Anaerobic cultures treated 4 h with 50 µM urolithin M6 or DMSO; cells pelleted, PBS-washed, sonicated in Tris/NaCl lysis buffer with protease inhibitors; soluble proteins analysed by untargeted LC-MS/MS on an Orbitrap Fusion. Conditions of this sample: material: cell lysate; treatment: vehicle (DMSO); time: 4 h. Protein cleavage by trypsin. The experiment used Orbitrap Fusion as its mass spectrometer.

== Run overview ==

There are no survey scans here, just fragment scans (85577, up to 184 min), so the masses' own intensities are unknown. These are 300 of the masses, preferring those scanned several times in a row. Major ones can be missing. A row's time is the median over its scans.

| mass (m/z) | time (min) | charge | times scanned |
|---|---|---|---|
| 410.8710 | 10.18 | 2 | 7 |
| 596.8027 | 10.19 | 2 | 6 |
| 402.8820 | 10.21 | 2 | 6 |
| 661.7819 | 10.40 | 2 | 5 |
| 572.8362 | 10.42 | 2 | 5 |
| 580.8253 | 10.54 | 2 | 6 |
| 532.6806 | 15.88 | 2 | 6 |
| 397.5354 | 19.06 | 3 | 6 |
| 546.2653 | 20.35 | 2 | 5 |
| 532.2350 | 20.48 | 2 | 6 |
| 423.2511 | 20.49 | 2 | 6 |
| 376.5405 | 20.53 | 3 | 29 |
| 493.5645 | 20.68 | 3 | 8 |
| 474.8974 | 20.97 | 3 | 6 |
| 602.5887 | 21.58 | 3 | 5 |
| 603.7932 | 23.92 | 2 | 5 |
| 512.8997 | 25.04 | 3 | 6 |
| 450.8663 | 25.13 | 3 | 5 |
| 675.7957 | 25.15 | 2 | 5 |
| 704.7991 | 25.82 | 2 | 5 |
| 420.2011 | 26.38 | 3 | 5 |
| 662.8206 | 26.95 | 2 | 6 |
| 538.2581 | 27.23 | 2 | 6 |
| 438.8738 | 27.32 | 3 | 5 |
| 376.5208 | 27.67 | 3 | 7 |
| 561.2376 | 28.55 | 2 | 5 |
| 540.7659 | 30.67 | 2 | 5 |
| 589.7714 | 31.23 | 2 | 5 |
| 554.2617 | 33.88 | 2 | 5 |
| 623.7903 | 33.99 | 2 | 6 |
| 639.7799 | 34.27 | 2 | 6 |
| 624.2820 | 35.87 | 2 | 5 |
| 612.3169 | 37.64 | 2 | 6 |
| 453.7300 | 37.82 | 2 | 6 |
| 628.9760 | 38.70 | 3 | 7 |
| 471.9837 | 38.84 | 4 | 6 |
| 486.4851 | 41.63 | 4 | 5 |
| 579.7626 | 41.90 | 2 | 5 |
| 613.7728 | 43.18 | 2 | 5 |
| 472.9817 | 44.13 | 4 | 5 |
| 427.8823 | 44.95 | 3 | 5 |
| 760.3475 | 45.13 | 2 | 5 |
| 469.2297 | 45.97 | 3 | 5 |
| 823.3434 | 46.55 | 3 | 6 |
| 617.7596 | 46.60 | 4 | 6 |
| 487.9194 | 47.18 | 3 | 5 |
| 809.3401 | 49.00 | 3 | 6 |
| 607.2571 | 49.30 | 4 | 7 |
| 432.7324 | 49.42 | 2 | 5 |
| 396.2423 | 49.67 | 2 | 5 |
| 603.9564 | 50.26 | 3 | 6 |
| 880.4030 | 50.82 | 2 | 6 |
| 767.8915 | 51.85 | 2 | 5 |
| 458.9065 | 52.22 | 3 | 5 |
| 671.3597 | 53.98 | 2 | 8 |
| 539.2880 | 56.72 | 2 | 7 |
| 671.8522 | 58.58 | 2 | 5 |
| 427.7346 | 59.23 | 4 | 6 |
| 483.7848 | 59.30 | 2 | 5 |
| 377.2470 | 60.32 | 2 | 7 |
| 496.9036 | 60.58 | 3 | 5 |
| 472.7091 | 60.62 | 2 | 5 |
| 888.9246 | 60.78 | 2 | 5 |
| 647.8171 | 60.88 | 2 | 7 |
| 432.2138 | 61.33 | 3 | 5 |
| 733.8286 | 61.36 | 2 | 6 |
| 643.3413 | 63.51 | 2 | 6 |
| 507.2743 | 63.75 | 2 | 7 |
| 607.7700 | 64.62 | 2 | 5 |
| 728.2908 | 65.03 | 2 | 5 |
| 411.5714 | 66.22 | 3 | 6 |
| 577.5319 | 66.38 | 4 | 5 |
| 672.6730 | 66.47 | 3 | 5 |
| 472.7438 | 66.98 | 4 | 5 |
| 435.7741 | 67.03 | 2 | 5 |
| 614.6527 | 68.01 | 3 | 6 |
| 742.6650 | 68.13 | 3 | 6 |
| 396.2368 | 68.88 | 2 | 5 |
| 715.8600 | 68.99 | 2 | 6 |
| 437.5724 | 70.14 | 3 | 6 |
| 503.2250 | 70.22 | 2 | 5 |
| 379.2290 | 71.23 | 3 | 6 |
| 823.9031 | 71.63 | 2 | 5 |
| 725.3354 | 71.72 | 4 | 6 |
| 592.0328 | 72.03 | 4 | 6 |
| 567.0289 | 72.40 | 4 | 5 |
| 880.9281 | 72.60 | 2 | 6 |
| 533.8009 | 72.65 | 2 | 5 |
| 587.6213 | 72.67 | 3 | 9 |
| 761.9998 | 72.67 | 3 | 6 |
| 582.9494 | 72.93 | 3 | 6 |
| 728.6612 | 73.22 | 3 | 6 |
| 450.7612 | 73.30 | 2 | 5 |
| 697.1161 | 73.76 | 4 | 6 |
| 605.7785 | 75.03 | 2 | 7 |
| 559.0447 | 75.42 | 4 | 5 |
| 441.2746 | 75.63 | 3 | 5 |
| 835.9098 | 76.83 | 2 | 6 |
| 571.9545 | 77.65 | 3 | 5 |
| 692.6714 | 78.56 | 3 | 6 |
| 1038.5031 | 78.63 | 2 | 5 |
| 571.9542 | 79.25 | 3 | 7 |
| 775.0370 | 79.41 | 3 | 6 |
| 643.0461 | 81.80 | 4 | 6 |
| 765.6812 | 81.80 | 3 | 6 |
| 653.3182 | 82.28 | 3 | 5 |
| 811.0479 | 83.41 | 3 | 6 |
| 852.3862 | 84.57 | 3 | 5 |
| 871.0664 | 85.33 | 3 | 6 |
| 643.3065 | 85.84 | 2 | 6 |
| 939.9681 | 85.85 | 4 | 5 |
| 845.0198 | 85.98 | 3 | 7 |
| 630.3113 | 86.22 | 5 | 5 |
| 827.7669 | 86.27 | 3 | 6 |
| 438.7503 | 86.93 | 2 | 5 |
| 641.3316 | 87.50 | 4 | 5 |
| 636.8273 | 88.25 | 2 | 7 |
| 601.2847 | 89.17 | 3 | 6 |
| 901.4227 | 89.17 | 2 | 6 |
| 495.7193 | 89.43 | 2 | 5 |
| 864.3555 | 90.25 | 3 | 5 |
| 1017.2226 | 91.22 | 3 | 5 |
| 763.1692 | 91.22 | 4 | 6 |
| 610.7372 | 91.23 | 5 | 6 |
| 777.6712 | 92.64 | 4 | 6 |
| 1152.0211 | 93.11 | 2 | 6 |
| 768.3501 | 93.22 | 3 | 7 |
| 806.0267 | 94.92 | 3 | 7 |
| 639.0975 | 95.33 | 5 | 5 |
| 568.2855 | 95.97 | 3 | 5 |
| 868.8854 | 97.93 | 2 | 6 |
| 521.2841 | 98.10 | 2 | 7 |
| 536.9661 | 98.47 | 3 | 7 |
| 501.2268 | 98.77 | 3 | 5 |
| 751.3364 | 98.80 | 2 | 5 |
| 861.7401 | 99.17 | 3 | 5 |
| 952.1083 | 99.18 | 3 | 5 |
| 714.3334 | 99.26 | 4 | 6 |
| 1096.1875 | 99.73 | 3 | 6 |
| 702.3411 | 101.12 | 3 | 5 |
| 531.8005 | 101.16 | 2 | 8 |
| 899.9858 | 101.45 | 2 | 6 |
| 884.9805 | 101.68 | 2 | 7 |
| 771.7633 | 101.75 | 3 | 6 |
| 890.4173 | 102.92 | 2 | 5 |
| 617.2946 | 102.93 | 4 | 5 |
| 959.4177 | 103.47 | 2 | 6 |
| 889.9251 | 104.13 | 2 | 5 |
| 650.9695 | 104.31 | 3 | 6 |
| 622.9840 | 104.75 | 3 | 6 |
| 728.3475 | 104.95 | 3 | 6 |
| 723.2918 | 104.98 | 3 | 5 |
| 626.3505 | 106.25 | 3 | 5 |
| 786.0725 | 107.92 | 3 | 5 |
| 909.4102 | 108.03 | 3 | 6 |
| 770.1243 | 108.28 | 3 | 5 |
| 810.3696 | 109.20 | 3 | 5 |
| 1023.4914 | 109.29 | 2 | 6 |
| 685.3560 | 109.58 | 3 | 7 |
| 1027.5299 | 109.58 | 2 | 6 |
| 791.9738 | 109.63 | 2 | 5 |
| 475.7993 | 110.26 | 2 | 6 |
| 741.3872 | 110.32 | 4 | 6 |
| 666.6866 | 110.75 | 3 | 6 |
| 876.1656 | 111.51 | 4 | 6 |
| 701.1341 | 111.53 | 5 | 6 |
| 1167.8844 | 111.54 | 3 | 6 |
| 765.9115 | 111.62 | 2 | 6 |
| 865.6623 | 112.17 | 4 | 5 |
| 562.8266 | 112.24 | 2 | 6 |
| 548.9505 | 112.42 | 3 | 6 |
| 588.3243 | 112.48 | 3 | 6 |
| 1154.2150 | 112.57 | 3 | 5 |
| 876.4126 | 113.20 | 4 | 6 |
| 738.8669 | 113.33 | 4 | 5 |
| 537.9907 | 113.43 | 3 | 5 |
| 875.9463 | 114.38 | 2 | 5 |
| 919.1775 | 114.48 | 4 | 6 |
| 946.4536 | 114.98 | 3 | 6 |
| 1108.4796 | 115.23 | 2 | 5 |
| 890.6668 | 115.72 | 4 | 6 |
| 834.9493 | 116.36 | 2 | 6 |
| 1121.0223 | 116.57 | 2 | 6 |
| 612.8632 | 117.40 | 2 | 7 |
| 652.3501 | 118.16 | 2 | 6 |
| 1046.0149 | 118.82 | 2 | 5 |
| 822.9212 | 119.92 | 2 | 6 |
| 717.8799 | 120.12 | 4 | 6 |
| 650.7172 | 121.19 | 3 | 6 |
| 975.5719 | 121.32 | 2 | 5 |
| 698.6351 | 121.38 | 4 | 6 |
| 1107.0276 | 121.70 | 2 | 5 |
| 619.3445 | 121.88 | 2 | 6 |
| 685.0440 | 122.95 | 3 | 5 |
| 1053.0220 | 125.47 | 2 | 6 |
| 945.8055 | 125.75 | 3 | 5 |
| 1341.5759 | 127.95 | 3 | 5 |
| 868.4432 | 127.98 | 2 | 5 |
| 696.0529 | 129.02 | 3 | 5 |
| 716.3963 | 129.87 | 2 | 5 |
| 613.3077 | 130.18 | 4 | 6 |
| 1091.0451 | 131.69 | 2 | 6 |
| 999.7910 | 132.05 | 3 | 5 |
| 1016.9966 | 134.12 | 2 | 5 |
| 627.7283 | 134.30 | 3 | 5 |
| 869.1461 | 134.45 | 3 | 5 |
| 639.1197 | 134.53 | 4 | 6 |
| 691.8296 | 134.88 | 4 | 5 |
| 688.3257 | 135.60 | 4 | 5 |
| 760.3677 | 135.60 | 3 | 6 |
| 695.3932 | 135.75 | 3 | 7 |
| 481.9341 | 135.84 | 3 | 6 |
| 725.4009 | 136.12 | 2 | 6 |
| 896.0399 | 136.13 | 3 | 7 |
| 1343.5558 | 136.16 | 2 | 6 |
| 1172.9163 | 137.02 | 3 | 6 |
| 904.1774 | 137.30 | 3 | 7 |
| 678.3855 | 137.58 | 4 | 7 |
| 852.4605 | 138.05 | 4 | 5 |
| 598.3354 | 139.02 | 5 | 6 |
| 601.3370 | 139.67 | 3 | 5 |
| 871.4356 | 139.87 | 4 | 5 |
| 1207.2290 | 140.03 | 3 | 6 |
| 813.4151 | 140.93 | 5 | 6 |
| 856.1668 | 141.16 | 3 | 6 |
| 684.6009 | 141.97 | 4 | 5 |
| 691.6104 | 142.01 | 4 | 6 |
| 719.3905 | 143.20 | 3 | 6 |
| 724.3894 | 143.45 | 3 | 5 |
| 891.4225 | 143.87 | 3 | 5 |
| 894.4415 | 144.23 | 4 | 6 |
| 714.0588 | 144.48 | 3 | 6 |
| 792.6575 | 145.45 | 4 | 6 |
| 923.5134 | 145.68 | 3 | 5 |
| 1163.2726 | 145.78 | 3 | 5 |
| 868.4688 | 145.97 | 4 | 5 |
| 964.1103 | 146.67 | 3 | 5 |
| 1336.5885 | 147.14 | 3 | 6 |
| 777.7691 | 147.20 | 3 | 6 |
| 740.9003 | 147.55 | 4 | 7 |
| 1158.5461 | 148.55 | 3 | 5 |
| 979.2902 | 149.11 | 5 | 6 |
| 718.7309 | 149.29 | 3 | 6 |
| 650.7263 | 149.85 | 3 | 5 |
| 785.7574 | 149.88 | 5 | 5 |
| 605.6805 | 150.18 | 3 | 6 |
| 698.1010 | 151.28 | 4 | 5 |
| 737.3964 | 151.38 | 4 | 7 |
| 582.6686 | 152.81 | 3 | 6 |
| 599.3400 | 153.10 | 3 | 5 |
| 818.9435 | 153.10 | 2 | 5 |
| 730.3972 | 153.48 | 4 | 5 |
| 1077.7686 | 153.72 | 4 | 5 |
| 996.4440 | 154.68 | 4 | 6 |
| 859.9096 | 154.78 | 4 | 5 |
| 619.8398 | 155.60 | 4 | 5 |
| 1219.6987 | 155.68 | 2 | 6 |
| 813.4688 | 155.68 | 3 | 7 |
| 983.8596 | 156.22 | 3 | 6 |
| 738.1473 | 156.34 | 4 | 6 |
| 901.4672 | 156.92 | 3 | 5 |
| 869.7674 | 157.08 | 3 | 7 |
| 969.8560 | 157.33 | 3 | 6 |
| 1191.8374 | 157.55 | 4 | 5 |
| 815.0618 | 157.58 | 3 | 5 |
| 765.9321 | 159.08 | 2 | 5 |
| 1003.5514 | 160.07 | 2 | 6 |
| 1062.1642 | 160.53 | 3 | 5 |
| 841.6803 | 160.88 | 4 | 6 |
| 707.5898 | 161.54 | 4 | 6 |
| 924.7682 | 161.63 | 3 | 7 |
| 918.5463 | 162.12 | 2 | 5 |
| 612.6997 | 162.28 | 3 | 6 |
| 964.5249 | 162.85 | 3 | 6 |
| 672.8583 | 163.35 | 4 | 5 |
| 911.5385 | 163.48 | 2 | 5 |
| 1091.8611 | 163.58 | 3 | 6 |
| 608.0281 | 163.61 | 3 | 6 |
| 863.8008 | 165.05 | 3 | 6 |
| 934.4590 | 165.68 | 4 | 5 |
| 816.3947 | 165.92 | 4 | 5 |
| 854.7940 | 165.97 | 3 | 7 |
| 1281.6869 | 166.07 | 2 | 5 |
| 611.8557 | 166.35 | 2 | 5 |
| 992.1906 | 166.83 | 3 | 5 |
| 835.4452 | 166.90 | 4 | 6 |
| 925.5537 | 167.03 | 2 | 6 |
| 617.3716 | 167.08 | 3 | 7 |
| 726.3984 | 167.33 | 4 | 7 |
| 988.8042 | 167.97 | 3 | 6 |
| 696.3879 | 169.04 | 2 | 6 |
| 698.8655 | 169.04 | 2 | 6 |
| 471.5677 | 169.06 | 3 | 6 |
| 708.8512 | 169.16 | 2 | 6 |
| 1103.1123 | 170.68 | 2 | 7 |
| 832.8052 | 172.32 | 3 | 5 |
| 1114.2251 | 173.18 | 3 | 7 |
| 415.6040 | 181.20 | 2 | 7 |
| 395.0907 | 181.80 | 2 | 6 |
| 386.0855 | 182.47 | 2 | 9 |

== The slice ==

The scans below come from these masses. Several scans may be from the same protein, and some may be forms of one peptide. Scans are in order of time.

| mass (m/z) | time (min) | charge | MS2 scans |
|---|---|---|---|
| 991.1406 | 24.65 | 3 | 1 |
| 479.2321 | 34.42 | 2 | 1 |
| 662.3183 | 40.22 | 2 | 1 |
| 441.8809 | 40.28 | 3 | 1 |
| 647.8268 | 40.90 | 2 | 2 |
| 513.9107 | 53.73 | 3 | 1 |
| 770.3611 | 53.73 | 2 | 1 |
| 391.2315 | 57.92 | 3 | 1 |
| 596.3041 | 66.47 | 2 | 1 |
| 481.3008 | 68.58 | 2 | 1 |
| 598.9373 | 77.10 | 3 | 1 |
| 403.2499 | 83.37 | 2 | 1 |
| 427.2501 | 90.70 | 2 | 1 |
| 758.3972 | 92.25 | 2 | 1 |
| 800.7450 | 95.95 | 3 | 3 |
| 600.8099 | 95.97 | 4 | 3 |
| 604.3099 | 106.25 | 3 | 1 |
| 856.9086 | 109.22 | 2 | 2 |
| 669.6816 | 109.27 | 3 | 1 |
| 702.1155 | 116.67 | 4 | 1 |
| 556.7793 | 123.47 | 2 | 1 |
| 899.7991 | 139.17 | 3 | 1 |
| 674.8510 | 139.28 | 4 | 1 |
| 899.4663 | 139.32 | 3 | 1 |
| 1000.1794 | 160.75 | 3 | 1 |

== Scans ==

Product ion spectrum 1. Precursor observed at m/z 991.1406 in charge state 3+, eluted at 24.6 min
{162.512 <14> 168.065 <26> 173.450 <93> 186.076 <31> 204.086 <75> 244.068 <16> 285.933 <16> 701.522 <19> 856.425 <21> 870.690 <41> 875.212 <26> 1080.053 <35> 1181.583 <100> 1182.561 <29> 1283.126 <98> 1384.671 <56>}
Fragment annotation: none
Sequences that fit: none found

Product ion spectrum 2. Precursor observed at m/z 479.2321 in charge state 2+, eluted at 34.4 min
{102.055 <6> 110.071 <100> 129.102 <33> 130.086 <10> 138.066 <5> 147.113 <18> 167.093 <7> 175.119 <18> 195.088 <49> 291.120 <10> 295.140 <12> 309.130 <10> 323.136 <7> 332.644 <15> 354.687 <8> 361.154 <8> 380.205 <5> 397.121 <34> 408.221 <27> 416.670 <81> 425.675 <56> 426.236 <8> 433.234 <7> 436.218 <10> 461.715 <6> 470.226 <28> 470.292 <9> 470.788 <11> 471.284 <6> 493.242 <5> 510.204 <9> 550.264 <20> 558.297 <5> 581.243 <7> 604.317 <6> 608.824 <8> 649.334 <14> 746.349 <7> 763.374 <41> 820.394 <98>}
Fragment annotation:
- 110.07: imm. H
- 167.09: a2
- 175.12: y1
- 195.09: b2
- 291.12: b3-H2O
- 309.13: b3
- 470.23: prec-H2O^2+
- 550.26: y4
- 604.32: b6-H2O
- 649.33: y5
- 746.35: y6-NH3
- 763.37: y6
- 820.39: y7
Sequences that fit: {"HGNVTLC[+58.0055]R": "90%"}

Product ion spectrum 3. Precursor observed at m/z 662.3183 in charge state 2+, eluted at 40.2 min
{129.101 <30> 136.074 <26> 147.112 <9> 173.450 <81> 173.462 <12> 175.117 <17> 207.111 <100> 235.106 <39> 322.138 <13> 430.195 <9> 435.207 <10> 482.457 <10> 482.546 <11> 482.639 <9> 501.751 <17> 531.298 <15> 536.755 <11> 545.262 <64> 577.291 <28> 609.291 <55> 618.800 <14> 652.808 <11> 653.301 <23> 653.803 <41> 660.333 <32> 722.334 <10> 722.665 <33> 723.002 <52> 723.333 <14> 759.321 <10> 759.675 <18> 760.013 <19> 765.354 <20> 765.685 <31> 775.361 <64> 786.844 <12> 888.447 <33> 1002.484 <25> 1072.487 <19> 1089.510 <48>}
Fragment annotation:
- 175.12: y1
- 207.11: a2
- 235.11: b2
- 322.14: b3
- 501.75: y8^2+
- 531.30: y4
- 536.76: y9-NH3^2+
- 545.26: y9^2+
- 618.80: y10^2+
- 653.30: prec-H2O^2+
- 653.80: prec-NH3^2+
- 660.33: y5
- 775.36: y6
- 888.45: y7
- 1002.48: y8
- 1072.49: y9-NH3
- 1089.51: y9
Sequences that fit: {"SFSNLDENNKR": "99%"}

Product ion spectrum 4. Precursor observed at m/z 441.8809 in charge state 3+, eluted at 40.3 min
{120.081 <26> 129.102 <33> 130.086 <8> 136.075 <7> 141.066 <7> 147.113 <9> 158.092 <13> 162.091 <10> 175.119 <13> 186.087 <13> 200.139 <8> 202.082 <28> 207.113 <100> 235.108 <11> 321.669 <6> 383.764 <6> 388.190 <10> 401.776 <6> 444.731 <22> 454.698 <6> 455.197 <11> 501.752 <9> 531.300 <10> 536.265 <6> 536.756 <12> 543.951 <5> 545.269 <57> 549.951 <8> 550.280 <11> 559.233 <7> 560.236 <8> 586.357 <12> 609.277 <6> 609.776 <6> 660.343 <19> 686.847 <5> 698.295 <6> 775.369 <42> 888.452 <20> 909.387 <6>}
The same neutral mass as scan 3, at another charge and at about the same time. Recurring here: scan 3's b2, y1, y4, y5, y6, y7, y8^2+ and y9^2+.
Fragment annotation:
- 120.08: imm. F
- 158.09: y1-NH3
- 175.12: y1
- 202.08: SN internal
- 207.11: a2
- 235.11: b2
- 321.67: y5-H2O^2+
- 388.19: y6^2+
- 444.73: y7^2+
- 501.75: y8^2+
- 531.30: y4
- 536.27: y9-H2O^2+
- 536.76: y9-NH3^2+
- 545.27: y9^2+
- 660.34: y5
- 775.37: y6
- 888.45: y7
Sequences that fit: {"SFSNLDENNKR": "99%"}

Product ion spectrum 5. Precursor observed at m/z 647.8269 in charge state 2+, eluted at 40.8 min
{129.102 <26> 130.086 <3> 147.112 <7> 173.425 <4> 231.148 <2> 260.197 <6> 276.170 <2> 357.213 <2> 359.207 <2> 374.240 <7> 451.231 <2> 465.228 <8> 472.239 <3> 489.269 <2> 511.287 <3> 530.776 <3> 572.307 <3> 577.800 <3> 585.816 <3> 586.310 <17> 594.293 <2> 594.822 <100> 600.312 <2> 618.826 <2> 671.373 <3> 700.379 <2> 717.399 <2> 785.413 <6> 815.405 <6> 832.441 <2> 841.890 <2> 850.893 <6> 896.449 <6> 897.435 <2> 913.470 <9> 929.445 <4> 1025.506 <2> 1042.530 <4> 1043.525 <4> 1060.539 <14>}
Fragment annotation: none
Sequences that fit: unknown

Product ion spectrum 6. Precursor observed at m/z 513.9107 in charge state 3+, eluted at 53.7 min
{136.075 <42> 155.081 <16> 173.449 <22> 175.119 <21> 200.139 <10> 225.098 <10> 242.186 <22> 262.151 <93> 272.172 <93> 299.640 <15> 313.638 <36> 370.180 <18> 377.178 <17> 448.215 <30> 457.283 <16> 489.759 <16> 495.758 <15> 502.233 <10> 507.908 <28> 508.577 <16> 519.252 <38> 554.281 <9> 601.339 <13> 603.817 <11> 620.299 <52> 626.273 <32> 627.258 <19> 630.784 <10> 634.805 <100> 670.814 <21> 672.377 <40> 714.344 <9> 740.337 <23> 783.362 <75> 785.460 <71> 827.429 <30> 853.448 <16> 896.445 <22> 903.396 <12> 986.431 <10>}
Fragment annotation:
- 136.08: imm. Y
- 175.12: y1
- 225.10: SH internal
- 262.15: y2
- 313.64: b6-H2O^2+
- 370.18: b7-H2O^2+
- 377.18: y3
- 448.22: y4
- 507.91: prec-H2O^3+
- 519.25: y5
- 620.30: y6
- 626.27: b6-H2O
- 630.78: b12-H2O^2+
- 670.81: y12^2+
- 740.34: b7-NH3
- 783.36: y7
- 896.45: y8
- 903.40: b8-NH3
Sequences that fit: {"QAGYSHIYTAADSR": "99%"}

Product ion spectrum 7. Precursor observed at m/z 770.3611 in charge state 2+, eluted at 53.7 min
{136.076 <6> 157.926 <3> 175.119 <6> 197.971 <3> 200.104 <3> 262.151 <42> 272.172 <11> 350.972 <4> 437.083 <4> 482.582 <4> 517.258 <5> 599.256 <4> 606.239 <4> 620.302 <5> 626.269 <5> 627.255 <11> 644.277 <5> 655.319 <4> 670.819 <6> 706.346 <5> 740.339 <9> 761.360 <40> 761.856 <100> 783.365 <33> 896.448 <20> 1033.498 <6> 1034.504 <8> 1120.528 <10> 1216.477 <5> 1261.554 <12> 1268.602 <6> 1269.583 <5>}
Same neutral mass as scan 6, in a different charge state and at about the same time. The peaks in common include scan 6's y1, y2, y6, y7, y8 and y12^2+.
Fragment annotation:
- 136.08: imm. Y
- 175.12: y1
- 200.10: b2
- 262.15: y2
- 517.26: y9^2+
- 620.30: y6
- 626.27: b6-H2O
- 627.26: b6-NH3
- 644.28: b6
- 670.82: y12^2+
- 740.34: b7-NH3
- 761.36: prec-H2O^2+
- 761.86: prec-NH3^2+
- 783.37: y7
- 896.45: y8
- 1033.50: y9
- 1120.53: y10
- 1261.55: b12-NH3
Sequences that fit: {"QAGYSHIYTAADSR": "99%"}

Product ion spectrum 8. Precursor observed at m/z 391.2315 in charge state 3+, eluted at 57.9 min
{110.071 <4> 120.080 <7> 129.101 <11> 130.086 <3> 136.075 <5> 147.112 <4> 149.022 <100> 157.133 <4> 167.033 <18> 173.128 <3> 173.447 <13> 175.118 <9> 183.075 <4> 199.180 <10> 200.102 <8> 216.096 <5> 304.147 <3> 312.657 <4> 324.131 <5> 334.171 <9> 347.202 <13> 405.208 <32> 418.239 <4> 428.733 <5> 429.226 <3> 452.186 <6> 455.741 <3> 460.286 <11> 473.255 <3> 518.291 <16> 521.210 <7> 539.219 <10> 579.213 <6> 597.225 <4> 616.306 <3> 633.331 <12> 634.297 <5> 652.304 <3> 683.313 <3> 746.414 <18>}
Fragment annotation: none
Sequences that fit: unassigned

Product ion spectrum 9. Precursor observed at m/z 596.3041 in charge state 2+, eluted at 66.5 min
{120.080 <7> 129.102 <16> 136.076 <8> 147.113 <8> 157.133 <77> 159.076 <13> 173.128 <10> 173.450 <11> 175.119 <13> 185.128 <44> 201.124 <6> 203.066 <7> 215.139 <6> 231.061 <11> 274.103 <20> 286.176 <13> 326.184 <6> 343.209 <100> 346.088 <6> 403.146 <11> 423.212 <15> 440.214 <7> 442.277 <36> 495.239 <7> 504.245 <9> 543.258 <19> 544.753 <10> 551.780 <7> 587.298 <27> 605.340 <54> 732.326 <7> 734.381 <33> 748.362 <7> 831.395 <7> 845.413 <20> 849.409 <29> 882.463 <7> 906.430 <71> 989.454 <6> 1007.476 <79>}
Fragment annotation:
- 136.08: imm. Y
- 157.13: a2
- 159.08: TG internal
- 175.12: y1
- 185.13: b2
- 215.14: LT internal
- 274.10: TGD internal
- 286.18: b3
- 326.18: y3-NH3
- 343.21: y3
- 403.15: TGDE internal
- 440.21: b5-H2O
- 442.28: y4
- 495.24: y9-H2O^2+
- 504.25: y9^2+
- 551.78: y10-H2O^2+
- 587.30: prec-H2O^2+
- 605.34: y5
- 732.33: b7-H2O
- 734.38: y6
- 831.40: b8-H2O
- 906.43: y8
- 1007.48: y9
Sequences that fit: {"ALTGDEYVPAR": "99%"}

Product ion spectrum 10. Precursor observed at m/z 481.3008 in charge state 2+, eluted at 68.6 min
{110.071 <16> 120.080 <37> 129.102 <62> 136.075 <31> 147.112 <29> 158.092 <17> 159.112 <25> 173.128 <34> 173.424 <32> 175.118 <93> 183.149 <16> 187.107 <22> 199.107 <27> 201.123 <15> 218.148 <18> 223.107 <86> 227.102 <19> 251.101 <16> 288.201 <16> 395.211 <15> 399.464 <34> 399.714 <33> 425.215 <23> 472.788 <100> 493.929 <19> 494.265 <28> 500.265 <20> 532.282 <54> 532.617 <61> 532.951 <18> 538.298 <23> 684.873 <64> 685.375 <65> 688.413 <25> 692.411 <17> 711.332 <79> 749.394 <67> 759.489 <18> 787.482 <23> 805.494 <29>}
Fragment annotation:
- 120.08: imm. F
- 158.09: y1-NH3
- 175.12: y1
- 472.79: prec-NH3^2+
- 688.41: b6
- 692.41: y6
- 759.49: a7
- 787.48: b7
- 805.49: y7
Sequences that fit: {"RLFLSAVR": "75%", "none of these": "25%"}

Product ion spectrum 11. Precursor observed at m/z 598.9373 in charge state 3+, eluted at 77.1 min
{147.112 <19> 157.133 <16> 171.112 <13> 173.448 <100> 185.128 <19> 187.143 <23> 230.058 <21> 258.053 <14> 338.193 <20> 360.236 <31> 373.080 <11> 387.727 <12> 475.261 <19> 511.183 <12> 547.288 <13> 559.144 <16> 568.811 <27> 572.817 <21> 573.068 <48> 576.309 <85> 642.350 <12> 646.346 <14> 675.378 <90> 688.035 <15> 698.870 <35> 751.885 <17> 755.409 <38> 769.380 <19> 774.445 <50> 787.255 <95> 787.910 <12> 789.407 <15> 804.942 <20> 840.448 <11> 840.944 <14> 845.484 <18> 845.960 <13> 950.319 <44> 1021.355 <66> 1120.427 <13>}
Fragment annotation: none
Sequences that fit: unknown

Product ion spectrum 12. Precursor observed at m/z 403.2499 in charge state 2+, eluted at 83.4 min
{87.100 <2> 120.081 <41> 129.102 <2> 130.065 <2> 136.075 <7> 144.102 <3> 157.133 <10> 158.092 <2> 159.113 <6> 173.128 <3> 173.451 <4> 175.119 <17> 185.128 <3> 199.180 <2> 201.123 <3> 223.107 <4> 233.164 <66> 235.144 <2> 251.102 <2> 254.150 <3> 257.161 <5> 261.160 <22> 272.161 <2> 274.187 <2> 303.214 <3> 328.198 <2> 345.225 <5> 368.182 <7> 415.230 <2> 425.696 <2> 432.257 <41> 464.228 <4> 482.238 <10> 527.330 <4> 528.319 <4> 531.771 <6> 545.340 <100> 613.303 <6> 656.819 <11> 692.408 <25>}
Fragment annotation:
- 120.08: imm. F
- 158.09: y1-NH3
- 173.13: LS-CO internal
- 175.12: y1
- 201.12: LS internal
- 233.16: a2
- 254.15: LSA-H2O internal
- 257.16: y2-NH3
- 261.16: b2
- 272.16: LSA internal
- 274.19: y2
- 328.20: y3-NH3
- 345.23: y3
- 415.23: y4-NH3
- 432.26: y4
- 527.33: y5-H2O
- 528.32: y5-NH3
- 545.34: y5
- 692.41: y6
Sequences that fit: {"LFLSAVR": "99%"}

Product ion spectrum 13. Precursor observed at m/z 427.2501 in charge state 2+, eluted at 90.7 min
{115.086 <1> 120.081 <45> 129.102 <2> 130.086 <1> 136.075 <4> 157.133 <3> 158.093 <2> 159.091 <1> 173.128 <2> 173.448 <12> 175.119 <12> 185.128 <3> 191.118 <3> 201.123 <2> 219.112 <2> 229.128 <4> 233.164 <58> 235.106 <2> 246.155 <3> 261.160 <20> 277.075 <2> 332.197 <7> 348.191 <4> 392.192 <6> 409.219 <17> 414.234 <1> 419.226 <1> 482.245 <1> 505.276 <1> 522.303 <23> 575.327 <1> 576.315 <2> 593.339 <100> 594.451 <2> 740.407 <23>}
Fragment annotation:
- 120.08: imm. F
- 136.08: imm. Y
- 157.13: AL-CO internal
- 158.09: y1-NH3
- 175.12: y1
- 185.13: AL internal
- 191.12: FA-CO internal
- 219.11: FA internal
- 229.13: y2-NH3
- 233.16: a2
- 235.11: YA internal
- 246.16: y2
- 261.16: b2
- 332.20: b3
- 348.19: ALY internal
- 392.19: y3-NH3
- 409.22: y3
- 419.23: ALYA internal
- 505.28: y4-NH3
- 522.30: y4
- 576.32: y5-NH3
- 593.34: y5
- 740.41: y6
Sequences that fit: {"LFALYAR": "99%"}

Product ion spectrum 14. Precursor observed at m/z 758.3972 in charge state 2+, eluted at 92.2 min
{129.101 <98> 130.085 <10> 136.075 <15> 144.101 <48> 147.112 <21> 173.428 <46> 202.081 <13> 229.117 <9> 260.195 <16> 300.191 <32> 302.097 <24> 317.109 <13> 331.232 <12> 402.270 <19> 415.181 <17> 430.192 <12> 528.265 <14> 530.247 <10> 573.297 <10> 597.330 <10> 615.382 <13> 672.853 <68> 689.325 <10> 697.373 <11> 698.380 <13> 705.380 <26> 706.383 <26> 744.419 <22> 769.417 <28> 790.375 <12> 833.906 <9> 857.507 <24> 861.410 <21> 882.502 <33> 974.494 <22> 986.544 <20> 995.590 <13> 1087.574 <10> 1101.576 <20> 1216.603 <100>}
Fragment annotation:
- 129.10: y1-H2O
- 130.09: y1-NH3
- 147.11: y1
- 260.20: y2
- 300.19: b2
- 331.23: y3
- 402.27: y4
- 530.25: b4
- 615.38: y6
- 744.42: y7
- 857.51: y8
- 986.54: y9
- 1101.58: y10
- 1216.60: y11
Sequences that fit: {"IK[+58.0055]DDELENVAALK": "55%", "none of these": "45%"}

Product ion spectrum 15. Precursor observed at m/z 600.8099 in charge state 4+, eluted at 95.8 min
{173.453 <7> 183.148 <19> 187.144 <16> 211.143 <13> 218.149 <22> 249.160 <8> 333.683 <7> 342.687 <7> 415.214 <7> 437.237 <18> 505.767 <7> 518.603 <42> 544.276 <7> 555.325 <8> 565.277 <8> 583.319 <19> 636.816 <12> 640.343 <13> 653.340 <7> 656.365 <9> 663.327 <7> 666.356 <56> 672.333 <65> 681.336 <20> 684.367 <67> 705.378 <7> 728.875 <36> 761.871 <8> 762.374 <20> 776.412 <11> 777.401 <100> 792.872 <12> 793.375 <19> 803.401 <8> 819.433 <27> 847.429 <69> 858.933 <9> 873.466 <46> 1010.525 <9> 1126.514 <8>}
Fragment annotation:
- 183.15: PL-CO internal
- 211.14: PL internal
- 218.15: y2
- 333.68: b6-H2O^2+
- 342.69: b6^2+
- 415.21: b7-H2O^2+
- 437.24: y9^2+
- 505.77: y10^2+
- 518.60: y15^3+
- 544.28: PLAFD internal
- 555.33: a5
- 583.32: b5
- 636.82: y12^2+
- 663.33: y13-H2O^2+
- 666.36: b6-H2O
- 672.33: y13^2+
- 681.34: PLAFDH internal
- 684.37: b6
- 728.88: y14^2+
- 776.41: y8
- 777.40: y15^2+
- 819.43: a7
- 847.43: b7
- 858.93: y16^2+
- 873.47: y9
- 1010.53: y10
Sequences that fit: {"ERPSITYPLAFDHPGSITAEAK": "90%"}

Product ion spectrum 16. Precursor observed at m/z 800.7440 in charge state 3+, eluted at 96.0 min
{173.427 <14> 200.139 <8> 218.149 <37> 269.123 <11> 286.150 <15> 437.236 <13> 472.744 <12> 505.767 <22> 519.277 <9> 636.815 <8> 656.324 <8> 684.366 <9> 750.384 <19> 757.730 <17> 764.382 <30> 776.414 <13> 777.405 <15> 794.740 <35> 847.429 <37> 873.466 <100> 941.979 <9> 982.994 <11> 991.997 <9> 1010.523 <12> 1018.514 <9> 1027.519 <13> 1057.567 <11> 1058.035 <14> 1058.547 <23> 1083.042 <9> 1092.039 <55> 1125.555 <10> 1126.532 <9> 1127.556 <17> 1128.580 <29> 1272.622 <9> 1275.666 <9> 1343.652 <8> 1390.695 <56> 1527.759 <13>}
The same neutral mass as scan 15, at another charge and at about the same time. The peaks in common include that scan's y2, y8, y9, y9^2+, y10, y10^2+, y12^2+ and y15^2+.
Fragment annotation:
- 200.14: y2-H2O
- 218.15: y2
- 269.12: b2-NH3
- 286.15: b2
- 437.24: y9^2+
- 472.74: b8^2+
- 505.77: y10^2+
- 519.28: y5
- 636.82: y12^2+
- 684.37: b6
- 757.73: y21^3+
- 764.38: b13^2+
- 776.41: y8
- 777.41: y15^2+
- 794.74: prec-H2O^3+
- 847.43: b7
- 873.47: y9
- 982.99: b18-H2O^2+
- 992.00: b18^2+
- 1010.52: y10
- 1018.51: b19-H2O^2+
- 1027.52: b19^2+
- 1057.57: b9
- 1058.04: y20^2+
- 1083.04: b20-H2O^2+
- 1092.04: b20^2+
- 1125.56: y11
- 1127.56: b21^2+
- 1272.62: y12
- 1275.67: b11
- 1343.65: y13
- 1390.70: b12
- 1527.76: b13
Sequences that fit: {"ERPSITYPLAFDHPGSITAEAK": "99%"}

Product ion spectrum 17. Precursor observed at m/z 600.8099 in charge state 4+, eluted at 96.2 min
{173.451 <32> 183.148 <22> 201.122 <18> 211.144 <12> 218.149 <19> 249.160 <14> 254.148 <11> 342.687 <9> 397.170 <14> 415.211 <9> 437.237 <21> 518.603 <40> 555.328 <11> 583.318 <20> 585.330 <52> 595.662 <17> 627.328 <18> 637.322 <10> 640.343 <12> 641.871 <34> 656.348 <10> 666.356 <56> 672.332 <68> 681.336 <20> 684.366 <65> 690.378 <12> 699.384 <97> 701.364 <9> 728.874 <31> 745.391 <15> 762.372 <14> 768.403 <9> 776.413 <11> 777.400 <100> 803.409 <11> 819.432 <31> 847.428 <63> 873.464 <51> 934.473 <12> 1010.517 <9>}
The same precursor as scan 15 and at about the same time. Recurring here: scan 15's y8, y9, y9^2+, y10, y13^2+, y14^2+, y15^2+ and y15^3+.
Fragment annotation:
- 183.15: PL-CO internal
- 201.12: y2-NH3
- 211.14: PL internal
- 218.15: y2
- 342.69: b6^2+
- 415.21: b7-H2O^2+
- 437.24: y9^2+
- 518.60: y15^3+
- 555.33: a5
- 583.32: b5
- 666.36: b6-H2O
- 672.33: y13^2+
- 681.34: PLAFDH internal
- 684.37: b6
- 728.87: y14^2+
- 776.41: y8
- 777.40: y15^2+
- 819.43: a7
- 847.43: b7
- 873.46: y9
- 1010.52: y10
Sequences that fit: {"ERPSITYPLAFDHPGSITAEAK": "90%"}

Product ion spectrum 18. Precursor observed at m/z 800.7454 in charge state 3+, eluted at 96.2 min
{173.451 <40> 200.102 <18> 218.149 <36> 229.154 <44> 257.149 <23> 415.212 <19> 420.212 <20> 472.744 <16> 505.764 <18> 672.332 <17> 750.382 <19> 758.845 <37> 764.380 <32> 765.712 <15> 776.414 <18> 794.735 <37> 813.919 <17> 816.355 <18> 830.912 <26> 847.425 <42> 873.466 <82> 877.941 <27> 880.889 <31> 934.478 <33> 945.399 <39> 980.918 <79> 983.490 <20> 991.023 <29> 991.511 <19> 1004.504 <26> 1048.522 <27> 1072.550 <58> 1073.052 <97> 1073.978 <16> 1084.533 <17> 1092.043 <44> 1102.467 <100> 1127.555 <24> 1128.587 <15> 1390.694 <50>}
Same neutral mass as scan 15, at another charge and at about the same time. The peaks in common include scan 15's b7, y2, y8, y9, y10^2+ and y13^2+.
Fragment annotation:
- 218.15: y2
- 415.21: b7-H2O^2+
- 472.74: b8^2+
- 505.76: y10^2+
- 672.33: y13^2+
- 764.38: b13^2+
- 776.41: y8
- 794.74: prec-H2O^3+
- 847.43: b7
- 873.47: y9
- 983.49: b18-NH3^2+
- 1092.04: b20^2+
- 1127.56: b21^2+
- 1390.69: b12
Sequences that fit: {"ERPSITYPLAFDHPGSITAEAK": "90%"}

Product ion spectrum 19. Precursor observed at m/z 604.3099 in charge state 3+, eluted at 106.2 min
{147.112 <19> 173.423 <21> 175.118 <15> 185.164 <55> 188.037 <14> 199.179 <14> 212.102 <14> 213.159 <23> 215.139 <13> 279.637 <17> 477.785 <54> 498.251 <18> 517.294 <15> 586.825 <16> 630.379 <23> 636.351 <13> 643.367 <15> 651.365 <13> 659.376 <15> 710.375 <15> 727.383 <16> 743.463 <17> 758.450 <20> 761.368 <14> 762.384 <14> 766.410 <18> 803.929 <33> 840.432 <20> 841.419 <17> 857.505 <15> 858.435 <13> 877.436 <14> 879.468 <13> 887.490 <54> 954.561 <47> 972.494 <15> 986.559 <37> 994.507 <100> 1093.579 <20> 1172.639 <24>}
Fragment annotation:
- 175.12: y1
- 586.83: y9^2+
- 643.37: y10^2+
- 659.38: y5
- 758.45: y6
- 766.41: y12-H2O^2+
- 803.93: y13^2+
- 887.49: y7
- 986.56: y8
- 1172.64: y9
Sequences that fit: {"GM[+15.9949]GTYLWVEVENIKR": "99%"}
Likely interfering peptide: QKEVLEMPNLIEIQK (3+, m/z 604.67): y1 147.11, y4 517.29, y5 630.38, y6 743.46, y7 857.51, b7 858.44, y8 954.56

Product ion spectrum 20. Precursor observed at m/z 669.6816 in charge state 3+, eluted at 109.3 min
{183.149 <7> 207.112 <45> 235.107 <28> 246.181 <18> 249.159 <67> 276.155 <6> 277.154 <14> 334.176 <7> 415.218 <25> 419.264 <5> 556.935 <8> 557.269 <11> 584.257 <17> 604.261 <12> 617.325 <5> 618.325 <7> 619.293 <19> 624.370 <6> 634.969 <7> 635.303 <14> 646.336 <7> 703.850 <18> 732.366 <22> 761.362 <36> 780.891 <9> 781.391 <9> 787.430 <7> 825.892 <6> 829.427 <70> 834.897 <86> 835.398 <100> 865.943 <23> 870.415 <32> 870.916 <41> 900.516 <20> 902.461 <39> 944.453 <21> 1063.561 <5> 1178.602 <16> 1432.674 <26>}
Fragment annotation:
- 246.18: y2
- 249.16: a2
- 277.15: b2
- 334.18: b3
- 415.22: y7^2+
- 584.26: PIEED internal
- 604.26: PDLYD internal
- 619.29: y5
- 732.37: y6
- 780.89: y13^2+
- 781.39: y13^2+ 13C
- 787.43: b7
- 829.43: y7
- 865.94: y15^2+
- 900.52: b8
- 944.45: y8
- 1178.60: b10
- 1432.67: y12
Sequences that fit: {"YIGIKPDLYDPIEEDVK": "99%"}

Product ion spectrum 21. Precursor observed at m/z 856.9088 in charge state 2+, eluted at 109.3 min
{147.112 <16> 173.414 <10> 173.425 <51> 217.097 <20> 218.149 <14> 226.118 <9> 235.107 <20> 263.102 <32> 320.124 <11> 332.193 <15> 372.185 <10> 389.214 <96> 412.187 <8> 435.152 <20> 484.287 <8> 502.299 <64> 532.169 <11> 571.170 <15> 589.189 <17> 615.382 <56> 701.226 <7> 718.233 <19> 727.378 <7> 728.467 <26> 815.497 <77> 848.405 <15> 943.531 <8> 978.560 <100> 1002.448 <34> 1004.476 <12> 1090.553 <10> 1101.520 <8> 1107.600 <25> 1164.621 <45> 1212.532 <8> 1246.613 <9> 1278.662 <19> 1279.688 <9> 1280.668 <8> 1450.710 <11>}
Fragment annotation:
- 147.11: y1
- 218.15: y2
- 235.11: a2
- 263.10: b2
- 320.12: b3
- 332.19: y3
- 372.19: y4-NH3
- 389.21: y4
- 435.15: b4
- 502.30: y5
- 532.17: b5-NH3
- 589.19: b6-NH3
- 615.38: y6
- 718.23: b7-NH3
- 728.47: y7
- 815.50: y8
- 848.41: prec-NH3^2+
- 978.56: y9
- 1107.60: y10
- 1164.62: y11
- 1278.66: y12
- 1450.71: y14
Sequences that fit: {"FDGDNGEYSLLLGNAK": "99%"}

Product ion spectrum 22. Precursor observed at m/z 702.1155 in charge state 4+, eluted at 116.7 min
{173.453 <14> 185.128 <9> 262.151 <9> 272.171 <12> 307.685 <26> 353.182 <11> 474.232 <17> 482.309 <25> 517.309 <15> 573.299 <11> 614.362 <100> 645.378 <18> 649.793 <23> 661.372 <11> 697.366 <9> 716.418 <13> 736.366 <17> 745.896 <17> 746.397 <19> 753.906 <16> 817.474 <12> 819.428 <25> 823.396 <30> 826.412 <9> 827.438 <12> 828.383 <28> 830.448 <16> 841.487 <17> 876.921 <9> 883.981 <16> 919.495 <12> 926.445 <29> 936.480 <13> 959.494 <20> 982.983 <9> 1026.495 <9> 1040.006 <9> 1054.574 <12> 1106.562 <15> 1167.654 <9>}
Fragment annotation:
- 262.15: y2
- 307.69: y6^2+
- 517.31: y5
- 614.36: y6
- 697.37: b6
- 826.41: b7
- 828.38: b14^2+
- 841.49: y8
- 926.45: b16^2+
- 982.98: b17^2+
- 1026.50: b9
- 1040.01: b18^2+
Sequences that fit: {"AFHLDIEEAKDQEEPVLNLPGVVSR": "90%"}

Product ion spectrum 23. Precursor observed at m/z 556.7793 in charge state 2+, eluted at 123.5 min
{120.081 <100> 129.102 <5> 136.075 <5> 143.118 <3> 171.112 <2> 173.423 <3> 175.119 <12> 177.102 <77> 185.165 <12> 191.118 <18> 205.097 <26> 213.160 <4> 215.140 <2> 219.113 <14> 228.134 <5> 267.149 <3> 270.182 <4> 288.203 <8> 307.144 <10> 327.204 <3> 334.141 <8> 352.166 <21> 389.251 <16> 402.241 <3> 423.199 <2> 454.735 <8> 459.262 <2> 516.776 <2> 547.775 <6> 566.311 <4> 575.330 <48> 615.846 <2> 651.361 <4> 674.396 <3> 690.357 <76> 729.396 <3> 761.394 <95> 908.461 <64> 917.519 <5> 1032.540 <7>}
Fragment annotation:
- 120.08: imm. F
- 175.12: y1
- 177.10: a2
- 191.12: FA-CO internal
- 205.10: b2
- 215.14: TI internal
- 219.11: FA internal
- 288.20: y2
- 334.14: FAD internal
- 352.17: b3
- 389.25: y3
- 423.20: b4
- 454.74: y7^2+
- 547.78: prec-H2O^2+
- 575.33: y4
- 690.36: y5
- 761.39: y6
- 908.46: y7
Sequences that fit: {"GFFADWTIR": "99%"}

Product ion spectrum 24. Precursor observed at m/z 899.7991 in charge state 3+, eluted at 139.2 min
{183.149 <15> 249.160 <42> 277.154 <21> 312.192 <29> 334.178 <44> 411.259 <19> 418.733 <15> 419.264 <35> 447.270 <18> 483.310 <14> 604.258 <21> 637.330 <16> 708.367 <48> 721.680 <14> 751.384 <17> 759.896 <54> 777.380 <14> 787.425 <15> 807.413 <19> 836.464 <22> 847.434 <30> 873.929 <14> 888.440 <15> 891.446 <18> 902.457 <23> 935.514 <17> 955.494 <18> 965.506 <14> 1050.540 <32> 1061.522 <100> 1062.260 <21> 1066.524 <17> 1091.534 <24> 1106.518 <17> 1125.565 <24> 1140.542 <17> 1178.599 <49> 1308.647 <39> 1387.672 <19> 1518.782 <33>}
Fragment annotation:
- 249.16: a2
- 277.15: b2
- 334.18: b3
- 418.73: y7^2+
- 604.26: PDLYD internal
- 637.33: y5
- 708.37: y6
- 751.38: y13-NH3^2+
- 759.90: y13^2+
- 787.43: b7
- 807.41: y21^3+
- 836.46: y7
- 935.51: y8
- 955.49: y16^2+
- 1050.54: y9
- 1061.52: y18^2+
- 1125.57: y19^2+
- 1178.60: b10
- 1308.65: y11
- 1518.78: y13
Sequences that fit: {"YIGIKPDLYDPIEEDVKAYLRGE via the M+1 peak": "99%"}

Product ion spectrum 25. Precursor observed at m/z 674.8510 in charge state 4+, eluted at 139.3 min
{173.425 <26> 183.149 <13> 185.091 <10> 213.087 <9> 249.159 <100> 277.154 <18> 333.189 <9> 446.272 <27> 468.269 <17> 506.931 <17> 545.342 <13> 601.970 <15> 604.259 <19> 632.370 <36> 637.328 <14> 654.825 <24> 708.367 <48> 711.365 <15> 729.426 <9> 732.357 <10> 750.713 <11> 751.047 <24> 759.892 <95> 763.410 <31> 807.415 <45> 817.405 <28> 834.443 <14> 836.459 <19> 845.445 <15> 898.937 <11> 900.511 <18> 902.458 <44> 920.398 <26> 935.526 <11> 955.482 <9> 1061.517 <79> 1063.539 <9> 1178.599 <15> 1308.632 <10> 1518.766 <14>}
Against scan 20, this peptide measures about 689.35 Da heavier. The peaks in common include that scan's b2, b8 and b10. Shifted by that mass, divided by the ion's charge: that scan's y2 to 935.53 (y8 here), y5 to 1308.63 (y11 here), y7 to 1518.77 (y13 here), y7^2+ to 759.89 (y13^2+ here).
Fragment annotation:
- 185.09: PD-CO internal
- 213.09: PD internal
- 249.16: a2
- 277.15: b2
- 468.27: y8^2+
- 506.93: y13^3+
- 604.26: PDLYD internal
- 637.33: y5
- 654.83: y11^2+
- 708.37: y6
- 711.37: y12^2+
- 750.71: y19^3+
- 751.05: y19^3+ 13C
- 759.89: y13^2+
- 807.42: y21^3+
- 817.41: y14^2+
- 836.46: y7
- 898.94: y15^2+
- 900.51: b8
- 935.53: y8
- 955.48: y16^2+
- 1061.52: y18^2+
- 1178.60: b10
- 1308.63: y11
- 1518.77: y13
Sequences that fit: {"YIGIKPDLYDPIEEDVKAYLRGE": "99%"}

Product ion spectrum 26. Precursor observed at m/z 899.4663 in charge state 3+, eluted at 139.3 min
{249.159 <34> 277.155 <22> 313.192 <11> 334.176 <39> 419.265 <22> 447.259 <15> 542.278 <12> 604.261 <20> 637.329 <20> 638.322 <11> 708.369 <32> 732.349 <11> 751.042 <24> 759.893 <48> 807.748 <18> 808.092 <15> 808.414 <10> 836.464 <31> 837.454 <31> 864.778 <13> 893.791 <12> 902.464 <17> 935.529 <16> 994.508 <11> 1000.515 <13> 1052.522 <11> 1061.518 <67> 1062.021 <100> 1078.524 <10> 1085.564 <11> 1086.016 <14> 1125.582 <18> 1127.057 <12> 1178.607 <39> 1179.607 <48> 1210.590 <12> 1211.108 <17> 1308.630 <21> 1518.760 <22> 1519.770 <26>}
Same neutral mass as scan 25, at another charge and at about the same time. Recurring here: scan 25's y5, y6, y7, y8, y11, y13, y13^2+ and y18^2+.
Fragment annotation:
- 249.16: a2
- 277.16: b2
- 334.18: b3
- 419.27: a4
- 447.26: b4
- 604.26: PDLYD internal
- 637.33: y5
- 708.37: y6
- 759.89: y13^2+
- 808.41: y14-H2O^2+
- 836.46: y7
- 893.79: prec-NH3^3+
- 935.53: y8
- 1052.52: y18-H2O^2+
- 1061.52: y18^2+
- 1062.02: y18^2+ 13C
- 1125.58: y19^2+
- 1178.61: b10
- 1179.61: y10
- 1308.63: y11
- 1518.76: y13
- 1519.77: y13 13C
Sequences that fit: {"YIGIKPDLYDPIEEDVKAYLRGE": "99%"}

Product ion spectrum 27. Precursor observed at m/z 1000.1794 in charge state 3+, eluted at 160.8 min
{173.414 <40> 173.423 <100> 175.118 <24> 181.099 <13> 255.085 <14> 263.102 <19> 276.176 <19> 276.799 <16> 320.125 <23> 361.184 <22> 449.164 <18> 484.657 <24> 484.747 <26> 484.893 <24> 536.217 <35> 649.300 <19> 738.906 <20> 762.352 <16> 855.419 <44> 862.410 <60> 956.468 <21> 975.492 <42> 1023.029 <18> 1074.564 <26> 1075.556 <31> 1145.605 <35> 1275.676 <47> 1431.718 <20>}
Fragment annotation: none
Sequences that fit: no peptide assigned

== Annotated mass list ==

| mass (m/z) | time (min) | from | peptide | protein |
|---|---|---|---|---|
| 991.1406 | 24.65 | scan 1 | no label | - |
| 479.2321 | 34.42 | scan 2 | HGNVTLC[+58.0055]R | L-fucose/L-arabinose isomerase family protein (A0ABV1D023) |
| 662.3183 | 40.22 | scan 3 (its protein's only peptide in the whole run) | SFSNLDENNKR | Sugar ABC transporter substrate-binding protein (A0ABV1D0N2) (rests on one peptide) |
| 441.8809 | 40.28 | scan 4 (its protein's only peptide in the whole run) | SFSNLDENNKR | Sugar ABC transporter substrate-binding protein (A0ABV1D0N2) (rests on one peptide) |
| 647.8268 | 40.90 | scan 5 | no label | - |
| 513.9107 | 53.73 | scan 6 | QAGYSHIYTAADSR | Stage 0 sporulation protein A homolog (C0CWZ2) |
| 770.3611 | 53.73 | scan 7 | QAGYSHIYTAADSR | Stage 0 sporulation protein A homolog (C0CWZ2) |
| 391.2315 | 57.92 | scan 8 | no label | - |
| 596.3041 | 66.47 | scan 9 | ALTGDEYVPAR | inorganic diphosphatase (A0ABV1D329) |
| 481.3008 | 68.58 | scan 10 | RLFLSAVR (uncertain) | Stage 0 sporulation protein A homolog (C0CWZ2), if the peptide is right |
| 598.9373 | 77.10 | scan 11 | no label | - |
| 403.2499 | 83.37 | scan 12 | LFLSAVR | Stage 0 sporulation protein A homolog (C0CWZ2) |
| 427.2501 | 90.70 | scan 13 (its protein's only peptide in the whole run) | LFALYAR | Creatinase N-terminal domain-containing protein (C0D578) (rests on one peptide) |
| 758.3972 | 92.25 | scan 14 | IK[+58.0055]DDELENVAALK (uncertain) | L-fucose/L-arabinose isomerase family protein (A0ABV1D023), if the peptide is right |
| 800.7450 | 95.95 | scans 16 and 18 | ERPSITYPLAFDHPGSITAEAK | L-fucose/L-arabinose isomerase family protein (A0ABV1D023) |
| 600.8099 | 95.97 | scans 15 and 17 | ERPSITYPLAFDHPGSITAEAK | L-fucose/L-arabinose isomerase family protein (A0ABV1D023) |
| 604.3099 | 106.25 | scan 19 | GM[+15.9949]GTYLWVEVENIKR | L-fucose/L-arabinose isomerase family protein (A0ABV1D023) |
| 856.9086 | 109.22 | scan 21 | FDGDNGEYSLLLGNAK | L-fucose/L-arabinose isomerase family protein (A0ABV1D023) |
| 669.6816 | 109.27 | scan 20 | YIGIKPDLYDPIEEDVK | L-fucose/L-arabinose isomerase family protein (A0ABV1D023) |
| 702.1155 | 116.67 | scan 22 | AFHLDIEEAKDQEEPVLNLPGVVSR | inorganic diphosphatase (A0ABV1D329) |
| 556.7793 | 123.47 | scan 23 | GFFADWTIR | L-fucose/L-arabinose isomerase family protein (A0ABV1D023) |
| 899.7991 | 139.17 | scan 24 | YIGIKPDLYDPIEEDVKAYLRGE via the M+1 peak | L-fucose/L-arabinose isomerase family protein (A0ABV1D023) |
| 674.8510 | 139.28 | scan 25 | YIGIKPDLYDPIEEDVKAYLRGE | L-fucose/L-arabinose isomerase family protein (A0ABV1D023) |
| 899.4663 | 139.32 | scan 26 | YIGIKPDLYDPIEEDVKAYLRGE | L-fucose/L-arabinose isomerase family protein (A0ABV1D023) |
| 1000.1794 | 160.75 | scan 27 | no label | - |

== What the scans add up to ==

- Scans 2, 15, 16, 17, 18, 19, 20, 21, 23, 24, 25 and 26: 7 peptides of L-fucose/L-arabinose isomerase family protein (WMQ36_01985, A0ABV1D023, Enterocloster hominis). These scans cover residues 316-324, 347-392, 399-413 and 444-466 of its 466 residues. Scan 14 may belong here too.
- Scans 6, 7 and 12: 2 peptides of Stage 0 sporulation protein A homolog (CLOSTASPAR_01513, C0CWZ2, [Clostridium] asparagiforme). These scans cover residues 23-36 and 109-115 of its 122 residues. Scan 10 may belong here too.
- Scans 9 and 22: 2 peptides of inorganic diphosphatase (WMQ36_07470, A0ABV1D329, Enterocloster hominis). These scans cover residues 34-44 and 518-542 of its 556 residues.